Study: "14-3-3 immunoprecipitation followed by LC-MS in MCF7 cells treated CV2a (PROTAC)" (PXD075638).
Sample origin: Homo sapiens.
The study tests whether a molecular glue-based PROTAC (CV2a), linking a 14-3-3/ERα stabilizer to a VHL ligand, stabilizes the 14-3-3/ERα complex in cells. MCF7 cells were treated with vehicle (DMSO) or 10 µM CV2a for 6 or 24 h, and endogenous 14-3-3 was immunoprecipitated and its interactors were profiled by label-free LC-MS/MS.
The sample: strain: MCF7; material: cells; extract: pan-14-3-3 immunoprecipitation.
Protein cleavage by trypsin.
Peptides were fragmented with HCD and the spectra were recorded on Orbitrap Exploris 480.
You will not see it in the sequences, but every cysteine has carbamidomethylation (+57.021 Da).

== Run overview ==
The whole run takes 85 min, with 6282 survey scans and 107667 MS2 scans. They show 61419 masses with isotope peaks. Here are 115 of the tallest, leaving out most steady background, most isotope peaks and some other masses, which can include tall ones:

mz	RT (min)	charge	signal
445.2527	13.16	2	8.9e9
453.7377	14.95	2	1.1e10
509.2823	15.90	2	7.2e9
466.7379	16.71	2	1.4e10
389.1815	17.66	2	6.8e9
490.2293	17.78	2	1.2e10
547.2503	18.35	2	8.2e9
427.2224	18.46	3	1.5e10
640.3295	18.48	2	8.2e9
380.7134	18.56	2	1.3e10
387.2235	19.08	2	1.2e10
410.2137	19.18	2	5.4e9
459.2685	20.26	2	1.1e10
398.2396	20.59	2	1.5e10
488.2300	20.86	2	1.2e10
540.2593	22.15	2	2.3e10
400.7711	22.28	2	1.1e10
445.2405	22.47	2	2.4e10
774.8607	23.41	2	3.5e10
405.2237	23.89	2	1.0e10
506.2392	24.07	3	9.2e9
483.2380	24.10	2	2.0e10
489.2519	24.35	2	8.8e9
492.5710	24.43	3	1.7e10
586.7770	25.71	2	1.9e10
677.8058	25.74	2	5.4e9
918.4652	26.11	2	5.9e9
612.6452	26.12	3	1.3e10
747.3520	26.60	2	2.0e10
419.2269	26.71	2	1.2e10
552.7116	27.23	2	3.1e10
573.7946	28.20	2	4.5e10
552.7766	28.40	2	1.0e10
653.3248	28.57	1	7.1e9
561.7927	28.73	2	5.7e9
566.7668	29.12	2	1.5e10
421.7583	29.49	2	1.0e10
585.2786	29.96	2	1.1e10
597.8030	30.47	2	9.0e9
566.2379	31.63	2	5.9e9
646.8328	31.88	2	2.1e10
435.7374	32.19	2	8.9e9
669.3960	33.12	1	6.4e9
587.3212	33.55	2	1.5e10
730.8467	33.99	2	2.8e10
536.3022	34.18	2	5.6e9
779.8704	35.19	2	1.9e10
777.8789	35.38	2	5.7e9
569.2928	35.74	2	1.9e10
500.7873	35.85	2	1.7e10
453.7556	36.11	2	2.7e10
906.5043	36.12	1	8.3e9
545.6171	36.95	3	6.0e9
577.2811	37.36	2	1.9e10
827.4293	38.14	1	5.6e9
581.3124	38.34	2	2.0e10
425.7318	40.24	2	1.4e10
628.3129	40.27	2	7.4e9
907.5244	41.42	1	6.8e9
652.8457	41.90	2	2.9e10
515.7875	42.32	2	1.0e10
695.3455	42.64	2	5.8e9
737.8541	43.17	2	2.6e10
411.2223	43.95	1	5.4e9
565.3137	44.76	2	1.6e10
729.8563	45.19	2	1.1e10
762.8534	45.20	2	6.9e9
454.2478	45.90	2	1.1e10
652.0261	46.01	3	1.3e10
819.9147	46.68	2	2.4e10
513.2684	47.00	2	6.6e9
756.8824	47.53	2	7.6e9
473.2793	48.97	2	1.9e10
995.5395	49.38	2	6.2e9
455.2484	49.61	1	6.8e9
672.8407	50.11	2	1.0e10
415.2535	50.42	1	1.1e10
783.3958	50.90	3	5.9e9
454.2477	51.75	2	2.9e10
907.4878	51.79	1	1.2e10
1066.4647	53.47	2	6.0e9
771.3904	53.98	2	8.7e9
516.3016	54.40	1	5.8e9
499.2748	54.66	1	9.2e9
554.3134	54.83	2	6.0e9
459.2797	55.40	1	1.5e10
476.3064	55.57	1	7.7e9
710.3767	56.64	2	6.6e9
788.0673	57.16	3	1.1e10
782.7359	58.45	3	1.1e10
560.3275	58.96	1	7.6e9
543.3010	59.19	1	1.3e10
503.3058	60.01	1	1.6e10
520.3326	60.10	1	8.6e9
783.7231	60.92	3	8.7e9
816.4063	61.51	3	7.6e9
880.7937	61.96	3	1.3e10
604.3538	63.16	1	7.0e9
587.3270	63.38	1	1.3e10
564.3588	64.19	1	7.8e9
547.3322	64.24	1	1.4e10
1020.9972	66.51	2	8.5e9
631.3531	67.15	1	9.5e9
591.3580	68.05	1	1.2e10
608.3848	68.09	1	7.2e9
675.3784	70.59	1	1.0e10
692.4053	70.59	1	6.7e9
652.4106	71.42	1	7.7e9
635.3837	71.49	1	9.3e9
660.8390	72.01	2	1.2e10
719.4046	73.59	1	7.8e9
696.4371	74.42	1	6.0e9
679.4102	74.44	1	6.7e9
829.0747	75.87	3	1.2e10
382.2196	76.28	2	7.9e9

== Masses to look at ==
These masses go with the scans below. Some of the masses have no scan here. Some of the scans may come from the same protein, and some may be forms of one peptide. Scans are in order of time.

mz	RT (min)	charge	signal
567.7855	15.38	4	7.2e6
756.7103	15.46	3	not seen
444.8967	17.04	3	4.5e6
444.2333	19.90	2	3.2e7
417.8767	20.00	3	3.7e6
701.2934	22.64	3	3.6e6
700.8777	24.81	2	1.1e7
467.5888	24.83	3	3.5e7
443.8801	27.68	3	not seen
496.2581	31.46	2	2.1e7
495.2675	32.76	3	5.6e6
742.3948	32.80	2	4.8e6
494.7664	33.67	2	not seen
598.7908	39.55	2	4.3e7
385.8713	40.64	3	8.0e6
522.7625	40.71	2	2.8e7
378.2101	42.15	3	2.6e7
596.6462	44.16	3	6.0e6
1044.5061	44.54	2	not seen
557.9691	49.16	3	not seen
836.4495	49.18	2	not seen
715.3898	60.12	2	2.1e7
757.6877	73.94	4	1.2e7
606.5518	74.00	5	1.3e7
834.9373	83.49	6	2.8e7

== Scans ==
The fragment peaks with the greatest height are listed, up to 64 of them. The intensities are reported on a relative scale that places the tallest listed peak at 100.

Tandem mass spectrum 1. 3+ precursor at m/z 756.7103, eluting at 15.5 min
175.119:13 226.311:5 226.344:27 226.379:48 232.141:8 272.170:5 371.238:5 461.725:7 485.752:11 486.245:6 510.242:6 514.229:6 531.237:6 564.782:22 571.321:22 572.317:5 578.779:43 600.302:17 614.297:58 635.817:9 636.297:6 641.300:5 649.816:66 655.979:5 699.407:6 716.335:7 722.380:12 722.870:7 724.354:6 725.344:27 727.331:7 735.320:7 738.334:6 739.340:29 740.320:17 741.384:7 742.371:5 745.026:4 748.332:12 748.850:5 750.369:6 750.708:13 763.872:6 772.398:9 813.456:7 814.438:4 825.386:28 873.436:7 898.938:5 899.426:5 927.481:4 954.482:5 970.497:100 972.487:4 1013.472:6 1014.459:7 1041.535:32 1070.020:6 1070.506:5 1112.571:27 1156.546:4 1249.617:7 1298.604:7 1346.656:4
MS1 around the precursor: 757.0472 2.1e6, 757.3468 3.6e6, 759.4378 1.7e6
Marked peaks:
175.119 y1
371.238 y3
461.725 b9++
485.752 y9++
510.242 b10++
578.779 b11++
614.297 b6
641.300 b13-NH3++
649.816 b13++
722.380 y14++
750.708 precursor-H2O+++
772.398 y7
825.386 b8
873.436 y8
954.482 y18++
970.497 y9
1041.535 y10
1112.571 y11
1156.546 b11
1249.617 y12
1298.604 b13
1346.656 y13
Peptide call: GSESPRPNPPHAAPTGSQEPVR (prob. 99%)

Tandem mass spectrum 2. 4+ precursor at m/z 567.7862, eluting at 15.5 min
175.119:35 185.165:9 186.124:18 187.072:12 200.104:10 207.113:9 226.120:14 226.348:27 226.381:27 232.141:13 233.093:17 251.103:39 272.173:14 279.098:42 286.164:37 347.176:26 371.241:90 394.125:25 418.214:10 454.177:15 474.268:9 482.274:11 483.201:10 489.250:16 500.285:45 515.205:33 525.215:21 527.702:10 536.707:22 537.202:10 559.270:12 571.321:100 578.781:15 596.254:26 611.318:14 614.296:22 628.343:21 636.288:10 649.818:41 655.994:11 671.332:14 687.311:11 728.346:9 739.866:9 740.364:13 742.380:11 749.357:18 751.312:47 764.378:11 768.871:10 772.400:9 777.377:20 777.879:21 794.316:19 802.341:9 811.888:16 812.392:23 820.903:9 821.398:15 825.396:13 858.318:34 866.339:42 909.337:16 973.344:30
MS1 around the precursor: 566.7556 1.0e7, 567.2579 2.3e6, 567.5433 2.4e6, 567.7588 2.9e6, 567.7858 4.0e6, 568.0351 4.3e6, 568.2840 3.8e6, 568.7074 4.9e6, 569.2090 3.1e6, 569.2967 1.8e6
The same neutral mass as scan 1, at another charge and at about the same time. The peaks in common include that scan's b6, b8, b11++, b13++, y1, y3 and y7.
Marked peaks:
175.119 y1
186.124 y3++
347.176 b7-H2O++
371.241 y3
482.274 y4-H2O
500.285 y4
578.781 b11++
611.318 y5-NH3
614.296 b6
628.343 y5
649.818 b13++
739.866 b15-H2O++
740.364 b15-NH3++
768.871 b16-NH3++
772.400 y7
777.377 b16++
777.879 b16++ isotope
811.888 b17-H2O++
812.392 b17-NH3++
820.903 b17++
821.398 b17++ isotope
825.396 b8
Peptide call: GSESPRPNPPHAAPTGSQEPVR (prob. 90%)
Probable co-eluting peptide: YDDM[Oxidation]AACM[Oxidation]K, 2+, precursor 568.71. Ions: b2 279.098, b3 394.125, y4 525.215, y5 596.254, y7 858.318, y8 973.344

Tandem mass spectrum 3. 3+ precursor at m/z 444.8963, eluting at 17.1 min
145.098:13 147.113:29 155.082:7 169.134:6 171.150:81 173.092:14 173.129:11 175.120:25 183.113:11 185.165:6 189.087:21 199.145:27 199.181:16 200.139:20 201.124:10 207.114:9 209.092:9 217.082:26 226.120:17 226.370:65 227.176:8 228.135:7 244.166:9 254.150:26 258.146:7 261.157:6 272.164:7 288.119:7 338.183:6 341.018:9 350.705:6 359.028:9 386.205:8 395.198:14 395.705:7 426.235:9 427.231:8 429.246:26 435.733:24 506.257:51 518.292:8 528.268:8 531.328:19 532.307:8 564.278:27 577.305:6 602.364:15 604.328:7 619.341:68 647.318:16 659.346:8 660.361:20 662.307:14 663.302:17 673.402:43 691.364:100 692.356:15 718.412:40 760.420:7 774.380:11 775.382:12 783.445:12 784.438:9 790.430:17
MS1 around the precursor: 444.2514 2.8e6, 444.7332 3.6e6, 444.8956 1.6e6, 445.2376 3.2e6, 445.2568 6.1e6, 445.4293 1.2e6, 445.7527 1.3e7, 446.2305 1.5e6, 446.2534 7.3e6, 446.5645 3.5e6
Marked peaks:
147.113 y1
426.235 b7-H2O++
528.268 b9++
577.305 y5
Peptide call: [Gln->pyro-Glu]-QKEHIHIGEMK (prob. 50%); or LISDNEALVDDK with an M+1 precursor (prob. 5%)
More than one peptide fits the precursor and some of the fragments.

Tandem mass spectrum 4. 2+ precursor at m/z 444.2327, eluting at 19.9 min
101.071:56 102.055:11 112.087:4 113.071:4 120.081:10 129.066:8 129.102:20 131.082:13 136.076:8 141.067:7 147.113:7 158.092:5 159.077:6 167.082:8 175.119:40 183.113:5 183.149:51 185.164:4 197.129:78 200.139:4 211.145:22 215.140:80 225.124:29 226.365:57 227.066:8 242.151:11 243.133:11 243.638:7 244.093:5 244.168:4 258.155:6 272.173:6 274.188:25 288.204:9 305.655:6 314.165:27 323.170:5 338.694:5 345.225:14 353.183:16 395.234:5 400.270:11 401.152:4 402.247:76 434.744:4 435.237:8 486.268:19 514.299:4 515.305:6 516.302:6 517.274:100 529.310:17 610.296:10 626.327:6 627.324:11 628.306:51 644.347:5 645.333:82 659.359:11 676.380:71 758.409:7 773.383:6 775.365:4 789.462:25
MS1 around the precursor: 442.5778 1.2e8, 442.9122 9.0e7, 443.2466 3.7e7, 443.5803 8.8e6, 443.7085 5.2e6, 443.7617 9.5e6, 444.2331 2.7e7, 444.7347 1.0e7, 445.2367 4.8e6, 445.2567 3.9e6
Marked peaks:
101.071 imm(Q)
102.055 a1
112.087 imm(R-NH3)
158.092 y1-NH3
175.119 y1
215.140 a2
225.124 b2-H2O
242.151 internal LQ
243.133 b2
244.093 internal QD
288.204 y2
314.165 y6-H2O++
323.170 y6++
345.225 y3
353.183 b3-H2O
402.247 y4
517.274 y5
627.324 y6-H2O
628.306 y6-NH3
645.333 y6
Peptide call: ELQDGGLR (prob. 99%)

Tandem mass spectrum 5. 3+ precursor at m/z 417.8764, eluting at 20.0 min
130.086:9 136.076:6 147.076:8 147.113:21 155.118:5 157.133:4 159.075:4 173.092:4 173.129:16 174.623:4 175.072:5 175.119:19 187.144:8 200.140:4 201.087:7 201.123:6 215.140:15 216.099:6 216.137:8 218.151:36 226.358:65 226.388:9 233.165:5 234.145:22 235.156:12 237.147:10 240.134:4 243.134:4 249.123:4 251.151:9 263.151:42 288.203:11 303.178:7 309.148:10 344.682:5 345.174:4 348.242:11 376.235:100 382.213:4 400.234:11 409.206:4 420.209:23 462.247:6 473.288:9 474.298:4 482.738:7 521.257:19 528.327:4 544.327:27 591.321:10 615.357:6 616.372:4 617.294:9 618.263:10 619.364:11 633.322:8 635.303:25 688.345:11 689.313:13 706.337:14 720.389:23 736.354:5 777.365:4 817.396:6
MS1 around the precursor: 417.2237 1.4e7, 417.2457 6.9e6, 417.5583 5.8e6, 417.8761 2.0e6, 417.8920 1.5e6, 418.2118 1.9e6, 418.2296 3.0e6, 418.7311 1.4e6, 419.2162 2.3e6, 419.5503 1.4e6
Marked peaks:
147.076 a2
175.072 b2
175.119 y1
303.178 y2
344.682 y5++
400.234 y3
409.206 y6++
482.738 y7++
528.327 y4
817.396 y6
Peptide call: SSIFECKPQR (prob. 90%)

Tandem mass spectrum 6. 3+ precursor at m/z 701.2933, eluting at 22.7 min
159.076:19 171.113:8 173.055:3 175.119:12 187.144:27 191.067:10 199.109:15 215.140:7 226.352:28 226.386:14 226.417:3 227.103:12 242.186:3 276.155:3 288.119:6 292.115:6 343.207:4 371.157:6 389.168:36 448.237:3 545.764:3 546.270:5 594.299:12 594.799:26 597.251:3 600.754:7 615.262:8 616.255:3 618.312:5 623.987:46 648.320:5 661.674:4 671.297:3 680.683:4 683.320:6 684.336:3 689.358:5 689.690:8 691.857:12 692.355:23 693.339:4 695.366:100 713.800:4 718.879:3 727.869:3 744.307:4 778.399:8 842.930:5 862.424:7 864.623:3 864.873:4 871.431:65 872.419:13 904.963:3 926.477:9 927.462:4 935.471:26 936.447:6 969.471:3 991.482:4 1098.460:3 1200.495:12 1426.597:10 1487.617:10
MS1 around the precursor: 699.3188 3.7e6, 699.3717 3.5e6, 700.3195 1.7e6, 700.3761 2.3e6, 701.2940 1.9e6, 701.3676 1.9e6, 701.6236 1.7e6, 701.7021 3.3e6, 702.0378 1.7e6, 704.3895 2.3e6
Marked peaks:
159.076 b2
173.055 y2-H2O
191.067 y2
288.119 b3
292.115 y3
371.157 y4-H2O
389.168 y4
597.251 y6-H2O
615.262 y6
744.307 b13++
1487.617 b13
Peptide call: SAEPSDREPECTQPEPTGD (prob. 90%)

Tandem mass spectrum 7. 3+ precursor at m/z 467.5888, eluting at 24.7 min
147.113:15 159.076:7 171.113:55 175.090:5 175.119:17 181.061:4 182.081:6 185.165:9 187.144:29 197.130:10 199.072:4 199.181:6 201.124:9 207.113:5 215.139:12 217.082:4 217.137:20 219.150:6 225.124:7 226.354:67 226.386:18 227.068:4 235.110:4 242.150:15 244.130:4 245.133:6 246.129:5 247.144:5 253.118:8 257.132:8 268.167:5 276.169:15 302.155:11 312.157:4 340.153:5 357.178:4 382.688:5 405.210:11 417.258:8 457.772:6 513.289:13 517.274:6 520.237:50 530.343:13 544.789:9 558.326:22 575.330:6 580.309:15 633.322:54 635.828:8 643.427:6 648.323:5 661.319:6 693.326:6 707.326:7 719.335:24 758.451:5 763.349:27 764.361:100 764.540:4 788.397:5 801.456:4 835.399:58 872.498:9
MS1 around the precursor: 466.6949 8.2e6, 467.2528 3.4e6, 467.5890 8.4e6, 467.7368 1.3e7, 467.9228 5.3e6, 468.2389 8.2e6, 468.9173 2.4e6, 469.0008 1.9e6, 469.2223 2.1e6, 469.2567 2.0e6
Marked peaks:
175.119 y1
225.124 b2-NH3
242.150 b2
417.258 y3
530.343 y4
544.789 y9++
580.309 y10++
635.828 y11-NH3++
643.427 y5
758.451 y6
872.498 y7
Peptide call: LQASENDLLNKR (prob. 90%)

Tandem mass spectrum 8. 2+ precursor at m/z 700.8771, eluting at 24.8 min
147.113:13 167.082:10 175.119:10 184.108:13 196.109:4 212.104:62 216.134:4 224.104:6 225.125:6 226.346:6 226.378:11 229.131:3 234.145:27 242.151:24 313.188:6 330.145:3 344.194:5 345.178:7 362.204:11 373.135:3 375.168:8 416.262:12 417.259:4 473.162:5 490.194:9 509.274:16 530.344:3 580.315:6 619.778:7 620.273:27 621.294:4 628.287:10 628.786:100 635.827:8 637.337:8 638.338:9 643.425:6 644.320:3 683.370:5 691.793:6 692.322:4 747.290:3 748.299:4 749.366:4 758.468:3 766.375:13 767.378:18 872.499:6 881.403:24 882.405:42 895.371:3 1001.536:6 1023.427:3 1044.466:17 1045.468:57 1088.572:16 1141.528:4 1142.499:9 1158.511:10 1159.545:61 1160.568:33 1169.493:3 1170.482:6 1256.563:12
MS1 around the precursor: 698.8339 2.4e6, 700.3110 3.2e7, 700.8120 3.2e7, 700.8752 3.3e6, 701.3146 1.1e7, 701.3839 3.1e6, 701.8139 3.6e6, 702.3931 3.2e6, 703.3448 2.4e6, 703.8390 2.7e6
The same neutral mass as scan 7, at another charge and at about the same time. Shared peaks include that scan's b2, y1, y3, y4, y5, y7 and y10++.
Marked peaks:
175.119 y1
225.125 b2-NH3
242.151 b2
313.188 b3
417.259 y3
530.344 y4
580.315 y10++
635.827 y11-NH3++
643.425 y5
872.499 y7
1001.536 y8
1088.572 y9
Peptide call: LQASENDLLNKR (prob. 90%)

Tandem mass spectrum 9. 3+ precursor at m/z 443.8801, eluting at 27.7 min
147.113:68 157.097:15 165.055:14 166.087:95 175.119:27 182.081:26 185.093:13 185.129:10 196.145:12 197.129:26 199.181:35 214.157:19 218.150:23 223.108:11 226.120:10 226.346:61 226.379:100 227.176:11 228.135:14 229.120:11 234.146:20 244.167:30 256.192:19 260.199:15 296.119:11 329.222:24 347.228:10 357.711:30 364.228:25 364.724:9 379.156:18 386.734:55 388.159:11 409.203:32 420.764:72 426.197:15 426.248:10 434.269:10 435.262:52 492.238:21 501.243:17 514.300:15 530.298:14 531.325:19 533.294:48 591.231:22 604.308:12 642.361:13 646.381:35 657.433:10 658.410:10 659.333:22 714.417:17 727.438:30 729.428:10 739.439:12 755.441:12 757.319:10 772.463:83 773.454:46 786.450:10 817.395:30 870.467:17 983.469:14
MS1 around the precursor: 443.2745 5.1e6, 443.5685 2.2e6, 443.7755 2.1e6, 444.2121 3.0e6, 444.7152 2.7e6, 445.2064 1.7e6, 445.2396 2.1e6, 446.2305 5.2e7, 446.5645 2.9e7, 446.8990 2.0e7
Marked peaks:
166.087 y1
199.181 a2
227.176 b2
409.203 b7++
492.238 b9-H2O++
501.243 b9++
817.395 b7
983.469 b9-H2O
Peptide call: LIHNSHDPSYF (prob. 99%)

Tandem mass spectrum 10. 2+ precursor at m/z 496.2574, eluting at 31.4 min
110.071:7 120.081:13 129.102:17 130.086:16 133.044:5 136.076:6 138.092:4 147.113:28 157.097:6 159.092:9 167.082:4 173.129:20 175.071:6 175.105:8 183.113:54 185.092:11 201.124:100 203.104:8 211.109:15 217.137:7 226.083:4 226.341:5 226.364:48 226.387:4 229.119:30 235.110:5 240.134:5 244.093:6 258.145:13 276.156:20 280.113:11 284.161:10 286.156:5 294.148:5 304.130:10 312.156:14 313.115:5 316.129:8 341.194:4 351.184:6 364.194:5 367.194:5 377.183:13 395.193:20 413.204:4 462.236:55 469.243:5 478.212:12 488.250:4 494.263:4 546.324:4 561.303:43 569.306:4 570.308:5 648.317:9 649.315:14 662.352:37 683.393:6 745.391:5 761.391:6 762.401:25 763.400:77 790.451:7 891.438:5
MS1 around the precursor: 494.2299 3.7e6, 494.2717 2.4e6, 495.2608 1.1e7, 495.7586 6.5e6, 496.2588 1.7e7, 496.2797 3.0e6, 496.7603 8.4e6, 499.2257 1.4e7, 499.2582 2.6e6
Marked peaks:
129.102 y1-H2O
130.086 y1-NH3
147.113 y1
159.092 imm(W)
185.092 internal TT-H2O
201.124 a2
203.104 internal TT
211.109 b2-H2O
229.119 b2
258.145 y2-H2O
276.156 y2
286.156 internal VW
312.156 b3-H2O
316.129 internal WE
413.204 b4-H2O
462.236 y3
488.250 internal TTVW
561.303 y4
662.352 y5
745.391 y6-H2O
763.400 y6
Peptide call: EVTTVWEK (prob. 99%)

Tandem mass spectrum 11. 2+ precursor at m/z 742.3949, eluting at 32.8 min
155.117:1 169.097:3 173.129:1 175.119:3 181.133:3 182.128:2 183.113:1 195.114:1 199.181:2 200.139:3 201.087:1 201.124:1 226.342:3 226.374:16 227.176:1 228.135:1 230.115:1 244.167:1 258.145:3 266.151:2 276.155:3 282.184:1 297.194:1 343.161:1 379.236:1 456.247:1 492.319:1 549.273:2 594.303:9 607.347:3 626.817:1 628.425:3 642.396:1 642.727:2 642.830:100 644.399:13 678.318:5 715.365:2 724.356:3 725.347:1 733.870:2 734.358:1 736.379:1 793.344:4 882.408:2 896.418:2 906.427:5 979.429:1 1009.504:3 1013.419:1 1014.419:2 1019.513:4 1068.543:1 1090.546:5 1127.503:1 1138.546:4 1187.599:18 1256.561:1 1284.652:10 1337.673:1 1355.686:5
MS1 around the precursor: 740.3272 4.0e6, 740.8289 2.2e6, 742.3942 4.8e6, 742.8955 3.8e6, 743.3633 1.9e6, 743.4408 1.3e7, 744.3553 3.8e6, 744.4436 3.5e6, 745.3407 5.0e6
Marked peaks:
169.097 internal AP
182.128 b2-H2O
183.113 b2-NH3
195.114 internal PP
199.181 internal LI-CO
200.139 b2
227.176 internal LI
258.145 y2-H2O
266.151 internal APP
276.155 y2
282.184 internal PAL
297.194 b3
379.236 internal PPAL
492.319 internal PPALI
549.273 y4
594.303 y10++
607.347 internal PPALID
642.830 y11++
678.318 y5
733.870 precursor-NH3++
793.344 y6
906.427 y7
1019.513 y8
1090.546 y9
1187.599 y10
1284.652 y11
1337.673 b12
1355.686 y12
Peptide call: KAPPALIDECIEK (prob. 99%)

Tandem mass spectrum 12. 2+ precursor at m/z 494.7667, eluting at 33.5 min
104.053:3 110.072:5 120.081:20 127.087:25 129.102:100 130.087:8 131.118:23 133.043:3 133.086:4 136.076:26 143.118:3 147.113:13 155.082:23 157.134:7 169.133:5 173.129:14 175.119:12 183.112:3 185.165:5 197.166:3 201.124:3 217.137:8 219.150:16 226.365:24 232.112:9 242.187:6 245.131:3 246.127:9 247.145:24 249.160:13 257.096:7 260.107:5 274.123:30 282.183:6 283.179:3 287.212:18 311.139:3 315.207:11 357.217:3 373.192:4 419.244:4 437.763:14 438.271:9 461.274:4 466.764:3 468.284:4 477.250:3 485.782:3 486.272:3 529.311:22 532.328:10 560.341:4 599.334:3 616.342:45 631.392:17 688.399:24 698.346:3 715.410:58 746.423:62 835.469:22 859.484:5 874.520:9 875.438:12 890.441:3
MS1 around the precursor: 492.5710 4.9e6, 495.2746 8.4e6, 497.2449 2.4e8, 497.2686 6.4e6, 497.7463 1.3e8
Marked peaks:
133.043 imm(C(cam))
175.119 y1
246.127 a2
274.123 b2
373.192 b3
529.311 y5
616.342 y6
715.410 y7
875.438 y8
Peptide call: LCVSPSGLR (prob. 99%)

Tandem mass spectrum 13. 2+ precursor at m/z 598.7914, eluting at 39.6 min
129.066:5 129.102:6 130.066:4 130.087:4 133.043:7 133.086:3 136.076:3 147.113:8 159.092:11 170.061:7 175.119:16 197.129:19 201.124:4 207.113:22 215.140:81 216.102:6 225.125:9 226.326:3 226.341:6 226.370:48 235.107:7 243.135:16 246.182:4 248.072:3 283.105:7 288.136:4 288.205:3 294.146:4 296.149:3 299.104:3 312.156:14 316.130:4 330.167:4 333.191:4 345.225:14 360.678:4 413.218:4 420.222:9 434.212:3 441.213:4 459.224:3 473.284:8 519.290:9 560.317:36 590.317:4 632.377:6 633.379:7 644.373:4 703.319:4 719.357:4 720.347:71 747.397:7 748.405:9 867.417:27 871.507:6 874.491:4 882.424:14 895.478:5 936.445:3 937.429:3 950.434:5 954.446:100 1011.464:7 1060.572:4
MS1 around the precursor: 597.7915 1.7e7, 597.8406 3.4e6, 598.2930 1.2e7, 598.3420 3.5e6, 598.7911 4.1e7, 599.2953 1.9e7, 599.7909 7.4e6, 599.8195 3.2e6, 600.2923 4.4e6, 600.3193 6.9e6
Marked peaks:
133.043 imm(C(cam))
175.119 y1
201.124 internal IS
207.113 internal SF-CO
215.140 a2
225.125 b2-H2O
235.107 internal SF
243.135 b2
248.072 internal CS
288.205 y2
312.156 b3-H2O
330.167 b3
345.225 y3
360.678 y6++
434.212 y7++
459.224 b4-H2O
473.284 y4
560.317 y5
703.319 y6-NH3
720.347 y6
867.417 y7
936.445 y8-H2O
937.429 y8-NH3
954.446 y8
Peptide call: EISFCSQGIR (prob. 99%)
Probable co-eluting peptide: WEYENELSK, 2+, precursor 599.27. Ions: y1 147.113, b2 316.130, y5 590.317, y6 719.357, y7 882.424, y8 1011.464

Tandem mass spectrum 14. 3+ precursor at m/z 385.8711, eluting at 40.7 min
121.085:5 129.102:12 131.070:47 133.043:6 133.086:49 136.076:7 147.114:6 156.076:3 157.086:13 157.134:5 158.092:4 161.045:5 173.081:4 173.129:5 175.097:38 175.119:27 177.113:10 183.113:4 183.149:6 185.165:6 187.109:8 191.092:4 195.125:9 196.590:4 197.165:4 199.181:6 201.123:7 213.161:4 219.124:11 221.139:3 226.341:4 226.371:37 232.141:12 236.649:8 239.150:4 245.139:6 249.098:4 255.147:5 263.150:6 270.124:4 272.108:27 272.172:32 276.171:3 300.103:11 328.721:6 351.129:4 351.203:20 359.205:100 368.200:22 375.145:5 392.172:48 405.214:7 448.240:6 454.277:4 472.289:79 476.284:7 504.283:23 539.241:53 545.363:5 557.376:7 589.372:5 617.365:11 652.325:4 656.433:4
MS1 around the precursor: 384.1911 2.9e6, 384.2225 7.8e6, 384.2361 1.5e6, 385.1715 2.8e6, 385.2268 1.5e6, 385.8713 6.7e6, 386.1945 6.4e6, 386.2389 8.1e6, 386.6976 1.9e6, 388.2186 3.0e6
Marked peaks:
133.043 imm(C(cam))
158.092 y1-NH3
175.119 y1
196.590 y3++
232.141 y2
270.124 y4++
276.171 b2
375.145 y3-NH3
392.172 y3
405.214 b3
476.284 a4
504.283 b4
539.241 y4
589.372 a5
617.365 b5
652.325 y5
Peptide call: KFEVLFCGR (prob. 99%)

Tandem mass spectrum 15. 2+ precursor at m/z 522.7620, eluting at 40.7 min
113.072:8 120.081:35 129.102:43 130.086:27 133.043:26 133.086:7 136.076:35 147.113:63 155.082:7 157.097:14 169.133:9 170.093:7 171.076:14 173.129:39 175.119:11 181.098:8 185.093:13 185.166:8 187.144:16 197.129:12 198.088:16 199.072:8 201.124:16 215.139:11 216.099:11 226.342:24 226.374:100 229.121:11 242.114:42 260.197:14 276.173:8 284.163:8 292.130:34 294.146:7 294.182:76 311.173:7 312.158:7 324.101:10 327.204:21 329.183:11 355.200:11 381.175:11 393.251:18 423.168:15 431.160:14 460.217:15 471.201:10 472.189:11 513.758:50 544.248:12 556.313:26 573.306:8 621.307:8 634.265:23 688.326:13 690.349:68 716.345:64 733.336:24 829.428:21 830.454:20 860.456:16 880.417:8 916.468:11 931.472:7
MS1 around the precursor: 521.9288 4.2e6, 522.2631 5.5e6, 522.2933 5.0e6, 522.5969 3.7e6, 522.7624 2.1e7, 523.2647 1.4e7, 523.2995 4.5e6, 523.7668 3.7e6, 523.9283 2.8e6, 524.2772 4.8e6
Marked peaks:
120.081 imm(F)
129.102 y1-H2O
130.086 y1-NH3
133.043 imm(C(cam))
136.076 imm(Y)
147.113 y1
173.129 internal SI-CO
198.088 b2-H2O
199.072 b2-NH3
201.124 internal SI
216.099 b2
276.173 y2-H2O
294.182 y2
311.173 b3-H2O
312.158 b3-NH3
324.101 internal CY
329.183 b3
393.251 y3
423.168 internal CYV
471.201 b4-H2O
472.189 b4-NH3
513.758 precursor-H2O++
556.313 y4
634.265 b5-H2O
716.345 y5
733.336 b6-H2O
829.428 y6
916.468 y7
Peptide call: QSICYVFK (prob. 99%)

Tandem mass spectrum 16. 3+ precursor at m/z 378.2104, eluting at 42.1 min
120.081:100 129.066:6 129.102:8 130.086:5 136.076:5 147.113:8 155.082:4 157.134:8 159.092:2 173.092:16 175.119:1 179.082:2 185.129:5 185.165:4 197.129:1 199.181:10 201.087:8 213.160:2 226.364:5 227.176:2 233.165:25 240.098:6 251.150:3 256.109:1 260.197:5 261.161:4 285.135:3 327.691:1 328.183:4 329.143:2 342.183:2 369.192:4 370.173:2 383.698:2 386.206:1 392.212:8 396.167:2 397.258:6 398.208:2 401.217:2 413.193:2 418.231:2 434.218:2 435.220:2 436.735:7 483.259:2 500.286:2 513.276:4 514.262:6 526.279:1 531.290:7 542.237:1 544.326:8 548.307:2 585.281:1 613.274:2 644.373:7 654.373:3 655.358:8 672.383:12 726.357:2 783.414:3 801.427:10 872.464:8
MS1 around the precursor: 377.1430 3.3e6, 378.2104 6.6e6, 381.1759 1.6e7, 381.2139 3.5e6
Marked peaks:
120.081 imm(F)
129.102 y1-H2O
130.086 y1-NH3
147.113 y1
157.134 internal LA-CO
173.092 internal AE-CO
185.129 internal LA
201.087 internal AE
233.165 a2
251.150 internal HL
260.197 y2
261.161 b2
285.135 internal FH
328.183 y5-NH3++
392.212 y6-H2O++
397.258 y3
401.217 y6++
413.193 internal QFH
436.735 y7++
526.279 internal QFHL
542.237 internal EQFH
544.326 y4
655.358 y5-NH3
672.383 y5
783.414 y6-H2O
801.427 y6
872.464 y7
Peptide call: FLAEQFHLK (prob. 99%)

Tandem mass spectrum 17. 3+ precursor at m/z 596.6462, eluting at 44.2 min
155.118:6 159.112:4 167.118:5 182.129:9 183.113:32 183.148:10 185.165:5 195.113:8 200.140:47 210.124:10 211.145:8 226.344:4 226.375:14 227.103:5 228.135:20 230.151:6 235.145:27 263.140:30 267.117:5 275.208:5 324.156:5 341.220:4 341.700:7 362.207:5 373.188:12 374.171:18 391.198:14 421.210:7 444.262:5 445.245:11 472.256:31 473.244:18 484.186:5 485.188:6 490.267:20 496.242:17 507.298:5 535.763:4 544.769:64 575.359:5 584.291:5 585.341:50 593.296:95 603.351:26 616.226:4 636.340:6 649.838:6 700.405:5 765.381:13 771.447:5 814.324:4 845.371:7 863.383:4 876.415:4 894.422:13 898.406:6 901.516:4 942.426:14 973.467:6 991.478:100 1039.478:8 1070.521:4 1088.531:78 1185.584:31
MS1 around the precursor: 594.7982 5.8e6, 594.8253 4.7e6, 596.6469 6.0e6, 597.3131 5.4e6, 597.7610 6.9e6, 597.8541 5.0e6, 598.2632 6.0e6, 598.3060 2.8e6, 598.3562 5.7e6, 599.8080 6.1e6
Marked peaks:
167.118 internal PP-CO
183.148 internal LP-CO
195.113 internal PP
200.140 a2
210.124 b2-H2O
211.145 internal LP
227.103 internal PE
228.135 b2
230.151 internal TK
235.145 internal VY-CO
263.140 internal VY
275.208 y2
324.156 internal PPE
362.207 internal VYV
373.188 b3-H2O
374.171 b3-NH3
391.198 b3
421.210 internal PPPE
472.256 b4-H2O
473.244 b4-NH3
485.188 internal PEEE
490.267 b4
496.242 y8++
507.298 y4
535.763 y9-H2O++
544.769 y9++
575.359 a5
584.291 y10-H2O++
585.341 b5-H2O
593.296 y10++
603.351 b5
616.226 internal PEEEM
636.340 y5
649.838 y11++
700.405 b6
765.381 y6
876.415 y7-H2O
894.422 y7
973.467 y8-H2O
991.478 y8
1070.521 y9-H2O
1088.531 y9
1185.584 y10
Peptide call: QVYVLPPPEEEMTKK (prob. 99%)

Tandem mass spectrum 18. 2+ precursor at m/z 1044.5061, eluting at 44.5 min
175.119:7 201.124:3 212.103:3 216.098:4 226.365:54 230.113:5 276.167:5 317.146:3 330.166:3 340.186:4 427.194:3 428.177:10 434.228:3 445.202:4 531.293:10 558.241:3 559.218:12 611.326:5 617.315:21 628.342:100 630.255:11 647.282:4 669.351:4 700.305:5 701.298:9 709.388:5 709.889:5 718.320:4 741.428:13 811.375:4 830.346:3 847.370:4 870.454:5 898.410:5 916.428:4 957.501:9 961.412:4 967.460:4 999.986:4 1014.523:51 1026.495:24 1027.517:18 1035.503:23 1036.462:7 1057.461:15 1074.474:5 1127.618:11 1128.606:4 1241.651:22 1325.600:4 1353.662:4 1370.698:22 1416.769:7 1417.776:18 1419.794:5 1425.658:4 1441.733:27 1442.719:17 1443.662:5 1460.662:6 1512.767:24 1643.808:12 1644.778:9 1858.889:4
Marked peaks:
175.119 y1
212.103 b2-H2O
216.098 internal SQ
230.113 b2
276.167 y2
317.146 b3
330.166 internal SEL
340.186 internal ELP
427.194 b4-H2O
428.177 b4-NH3
445.202 b4
531.293 y5
558.241 b5-H2O
559.218 b5-NH3
628.342 y6
630.255 b6-NH3
647.282 b6
700.305 b7-H2O
701.298 b7-NH3
718.320 b7
741.428 y7
830.346 b8-NH3
847.370 b8
957.501 y9
961.412 b9
1014.523 y10
1035.503 precursor-H2O++
1057.461 b10-NH3
1127.618 y11
1241.651 y12
1353.662 y13-NH3
1370.698 y13
1441.733 y14
1460.662 b14
1512.767 y15
1643.808 y16
1858.889 y18
Peptide call: QTSQMAAENIGSELPPSATR (prob. 99%)

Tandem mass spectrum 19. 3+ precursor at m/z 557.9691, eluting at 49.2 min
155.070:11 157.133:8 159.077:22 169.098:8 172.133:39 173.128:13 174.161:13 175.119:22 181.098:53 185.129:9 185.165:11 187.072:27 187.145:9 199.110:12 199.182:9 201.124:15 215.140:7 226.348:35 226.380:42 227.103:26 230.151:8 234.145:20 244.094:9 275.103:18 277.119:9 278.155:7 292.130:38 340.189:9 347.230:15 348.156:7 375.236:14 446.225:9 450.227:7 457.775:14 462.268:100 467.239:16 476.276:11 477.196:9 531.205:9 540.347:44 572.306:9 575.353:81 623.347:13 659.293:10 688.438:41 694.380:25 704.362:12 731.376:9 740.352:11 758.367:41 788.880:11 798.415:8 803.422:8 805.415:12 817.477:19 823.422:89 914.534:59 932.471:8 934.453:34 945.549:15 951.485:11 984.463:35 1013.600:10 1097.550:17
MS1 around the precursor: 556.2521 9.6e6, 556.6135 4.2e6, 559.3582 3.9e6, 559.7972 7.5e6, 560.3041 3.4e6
Marked peaks:
159.077 a2
175.119 y1
187.072 b2
340.189 internal PEI
375.236 y3
457.775 y8++
462.268 y4
531.205 b5
575.353 y5
659.293 b6
688.438 y6
740.352 b7-H2O
758.367 b7
817.477 y7
914.534 y8
984.463 b9
1013.600 y9
1097.550 b10
Peptide call: ADDQTKVPEIISSIR (prob. 99%)

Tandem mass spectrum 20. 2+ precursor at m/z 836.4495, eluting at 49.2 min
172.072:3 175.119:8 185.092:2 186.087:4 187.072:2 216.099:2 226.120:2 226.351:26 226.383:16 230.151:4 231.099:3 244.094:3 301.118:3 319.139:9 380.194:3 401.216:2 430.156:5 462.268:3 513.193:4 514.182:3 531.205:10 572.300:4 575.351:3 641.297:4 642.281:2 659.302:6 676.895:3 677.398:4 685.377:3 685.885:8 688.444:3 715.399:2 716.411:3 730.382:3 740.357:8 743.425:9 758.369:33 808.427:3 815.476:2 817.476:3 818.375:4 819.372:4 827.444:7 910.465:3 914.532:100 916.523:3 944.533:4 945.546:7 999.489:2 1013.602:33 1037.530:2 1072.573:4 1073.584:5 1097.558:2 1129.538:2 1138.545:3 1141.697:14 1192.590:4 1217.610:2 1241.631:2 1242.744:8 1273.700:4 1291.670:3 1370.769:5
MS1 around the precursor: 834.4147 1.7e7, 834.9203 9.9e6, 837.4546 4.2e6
The same neutral mass as scan 19, in a different charge state and at about the same time. The peaks in common include that scan's b7, b10, y1, y4, y5, y7, y8 and y9.
Marked peaks:
175.119 y1
187.072 b2
216.099 internal DQ-CO
230.151 internal TK
244.094 internal DQ
430.156 b4
462.268 y4
513.193 b5-H2O
514.182 b5-NH3
531.205 b5
575.351 y5
659.302 b6
676.895 y12-H2O++
677.398 y12-NH3++
740.357 b7-H2O
743.425 y13++
758.369 b7
817.476 y7
827.444 precursor-H2O++
914.532 y8
1013.602 y9
1097.558 b10
1141.697 y10
1242.744 y11
Peptide call: ADDQTKVPEIISSIR (prob. 99%)

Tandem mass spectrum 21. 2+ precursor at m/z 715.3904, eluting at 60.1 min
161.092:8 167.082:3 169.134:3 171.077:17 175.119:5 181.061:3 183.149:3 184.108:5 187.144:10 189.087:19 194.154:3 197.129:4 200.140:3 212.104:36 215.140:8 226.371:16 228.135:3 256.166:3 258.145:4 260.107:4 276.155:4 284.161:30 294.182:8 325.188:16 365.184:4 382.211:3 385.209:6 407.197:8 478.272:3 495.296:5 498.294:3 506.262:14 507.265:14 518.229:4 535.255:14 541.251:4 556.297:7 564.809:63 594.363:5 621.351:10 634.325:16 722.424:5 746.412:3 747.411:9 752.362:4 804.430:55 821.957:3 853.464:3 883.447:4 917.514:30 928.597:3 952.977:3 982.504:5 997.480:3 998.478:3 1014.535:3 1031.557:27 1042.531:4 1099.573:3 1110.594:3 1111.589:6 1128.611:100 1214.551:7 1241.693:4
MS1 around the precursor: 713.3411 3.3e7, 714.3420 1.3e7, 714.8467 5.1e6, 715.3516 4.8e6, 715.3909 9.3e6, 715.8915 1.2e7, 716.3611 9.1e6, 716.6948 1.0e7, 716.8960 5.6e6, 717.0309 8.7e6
Marked peaks:
161.092 a2
171.077 b2-H2O
184.108 internal PN-CO
187.144 internal TL-CO
189.087 b2
197.129 internal TL-H2O
200.140 internal NL-CO
212.104 internal PN
215.140 internal TL
228.135 internal NL
258.145 y2-H2O
260.107 internal QM
276.155 y2
284.161 b3-H2O
325.188 internal LPN
382.211 internal PNLG
407.197 y3
495.296 internal PNLGL
518.229 y4-NH3
535.255 y4
556.297 y10-NH3++
564.809 y10++
594.363 internal PNLGLV
621.351 y11++
634.325 y5
747.411 y6
804.430 y7
917.514 y8
1014.535 y9-NH3
1031.557 y9
1110.594 y10-H2O
1111.589 y10-NH3
1128.611 y10
1241.693 y11
Peptide call: STLPNLGLVQMEK (prob. 99%)

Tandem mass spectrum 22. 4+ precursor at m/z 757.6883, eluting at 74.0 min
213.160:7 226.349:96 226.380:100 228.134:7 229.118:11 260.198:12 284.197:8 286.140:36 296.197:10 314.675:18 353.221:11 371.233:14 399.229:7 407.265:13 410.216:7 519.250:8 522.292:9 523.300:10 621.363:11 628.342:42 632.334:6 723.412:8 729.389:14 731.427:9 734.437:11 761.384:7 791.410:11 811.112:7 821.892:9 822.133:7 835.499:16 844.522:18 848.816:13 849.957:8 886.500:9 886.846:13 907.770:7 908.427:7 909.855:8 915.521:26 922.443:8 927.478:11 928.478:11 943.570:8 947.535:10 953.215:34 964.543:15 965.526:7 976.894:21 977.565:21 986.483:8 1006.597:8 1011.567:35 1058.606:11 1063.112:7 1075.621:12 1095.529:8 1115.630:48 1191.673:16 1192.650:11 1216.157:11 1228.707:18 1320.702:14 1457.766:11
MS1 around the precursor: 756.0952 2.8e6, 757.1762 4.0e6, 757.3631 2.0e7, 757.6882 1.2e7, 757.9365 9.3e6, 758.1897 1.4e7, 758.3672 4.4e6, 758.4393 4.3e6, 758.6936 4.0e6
Marked peaks:
260.198 y2
284.197 b3
353.221 b4-H2O
371.233 b4
407.265 y3
410.216 internal GSHK
522.292 y4
621.363 y5
729.389 y12++
734.437 y6
811.112 y21+++
835.499 y7
848.816 y22+++
849.957 y14++
886.500 y23+++
915.521 y24+++
953.215 y25+++
964.543 y8
976.894 y26+++
1006.597 b10
1011.567 y17++
1075.621 y18++
1191.673 y10
1216.157 y21++
1320.702 y11
1457.766 y12
Peptide call: VALSLLGSHKPLILQHENLETIVDFIK (prob. 99%)

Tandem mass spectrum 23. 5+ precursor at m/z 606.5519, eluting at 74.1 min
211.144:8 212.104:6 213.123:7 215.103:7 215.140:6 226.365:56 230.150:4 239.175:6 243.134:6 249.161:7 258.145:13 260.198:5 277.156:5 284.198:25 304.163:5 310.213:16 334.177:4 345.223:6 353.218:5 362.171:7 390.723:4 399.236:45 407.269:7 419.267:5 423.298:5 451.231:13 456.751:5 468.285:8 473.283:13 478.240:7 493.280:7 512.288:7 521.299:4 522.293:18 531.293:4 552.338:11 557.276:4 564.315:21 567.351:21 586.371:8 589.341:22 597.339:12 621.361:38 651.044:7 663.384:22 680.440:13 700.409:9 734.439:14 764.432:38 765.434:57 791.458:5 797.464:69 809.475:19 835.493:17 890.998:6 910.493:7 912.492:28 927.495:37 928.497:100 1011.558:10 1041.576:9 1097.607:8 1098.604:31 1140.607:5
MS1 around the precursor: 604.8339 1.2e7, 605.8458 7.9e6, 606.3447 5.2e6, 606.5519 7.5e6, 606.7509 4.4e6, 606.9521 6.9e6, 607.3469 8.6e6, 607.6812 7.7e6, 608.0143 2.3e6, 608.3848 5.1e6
Marked peaks:
258.145 internal LGS
260.198 y2
284.198 b3
353.218 b4-H2O
362.171 internal VDF
407.269 y3
522.293 y4
552.338 b11++
621.361 y5
651.044 b18+++
734.439 y6
765.434 b21+++
835.493 y7
1011.558 y17++
Peptide call: VALSLLGSHKPLILQHENLETIVDFIK with an M+1 precursor (prob. 85%)

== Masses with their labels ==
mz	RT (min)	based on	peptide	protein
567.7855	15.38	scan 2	GSESPRPNPPHAAPTGSQEPVR	TBC1D1
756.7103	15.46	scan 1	GSESPRPNPPHAAPTGSQEPVR	TBC1D1
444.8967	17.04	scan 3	[Gln->pyro-Glu]-QKEHIHIGEMK (only a guess)	TBC1D1, if the peptide is right
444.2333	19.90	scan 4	ELQDGGLR	TBC1D1
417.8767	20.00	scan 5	SSIFECKPQR	TBC1D1
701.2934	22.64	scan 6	SAEPSDREPECTQPEPTGD	TBC1D1
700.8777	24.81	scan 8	LQASENDLLNKR	TBC1D1
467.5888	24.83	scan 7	LQASENDLLNKR	TBC1D1
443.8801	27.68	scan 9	LIHNSHDPSYF	TBC1D1
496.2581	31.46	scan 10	EVTTVWEK	TBC1D1
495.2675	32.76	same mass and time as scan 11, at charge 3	KAPPALIDECIEK	TBC1D1
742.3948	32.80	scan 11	KAPPALIDECIEK	TBC1D1
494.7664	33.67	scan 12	LCVSPSGLR	TBC1D1
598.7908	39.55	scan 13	EISFCSQGIR	TBC1D1
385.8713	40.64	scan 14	KFEVLFCGR	TBC1D1
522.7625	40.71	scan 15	QSICYVFK	TBC1D1
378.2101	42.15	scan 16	FLAEQFHLK	TBC1D1
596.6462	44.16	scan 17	QVYVLPPPEEEMTKK	-
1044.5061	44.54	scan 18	QTSQMAAENIGSELPPSATR	TBC1D1
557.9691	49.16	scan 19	ADDQTKVPEIISSIR	TBC1D1
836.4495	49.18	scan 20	ADDQTKVPEIISSIR	TBC1D1
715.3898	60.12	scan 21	STLPNLGLVQMEK	TBC1D1
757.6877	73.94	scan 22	VALSLLGSHKPLILQHENLETIVDFIK	TBC1D1
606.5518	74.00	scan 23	VALSLLGSHKPLILQHENLETIVDFIK with an M+1 precursor	TBC1D1
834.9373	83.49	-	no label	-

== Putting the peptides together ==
- Scans 1, 2, 4, 5, 6, 7, 8, 9, 10, 11, 12, 13, 14, 15, 16, 18, 19, 20, 21, 22 and 23: 17 peptides of TBC1 domain family member 1 (TBC1D1, Q86TI0). These scans cover residues 66-74, 91-100, 104-114, 126-148, 172-180, 187-199, 208-229, 249-256, 318-327, 471-490, 744-755, 769-776, 812-820, 1001-1040 and 1150-1168 of its 1168 residues. Scan 3 may belong here too.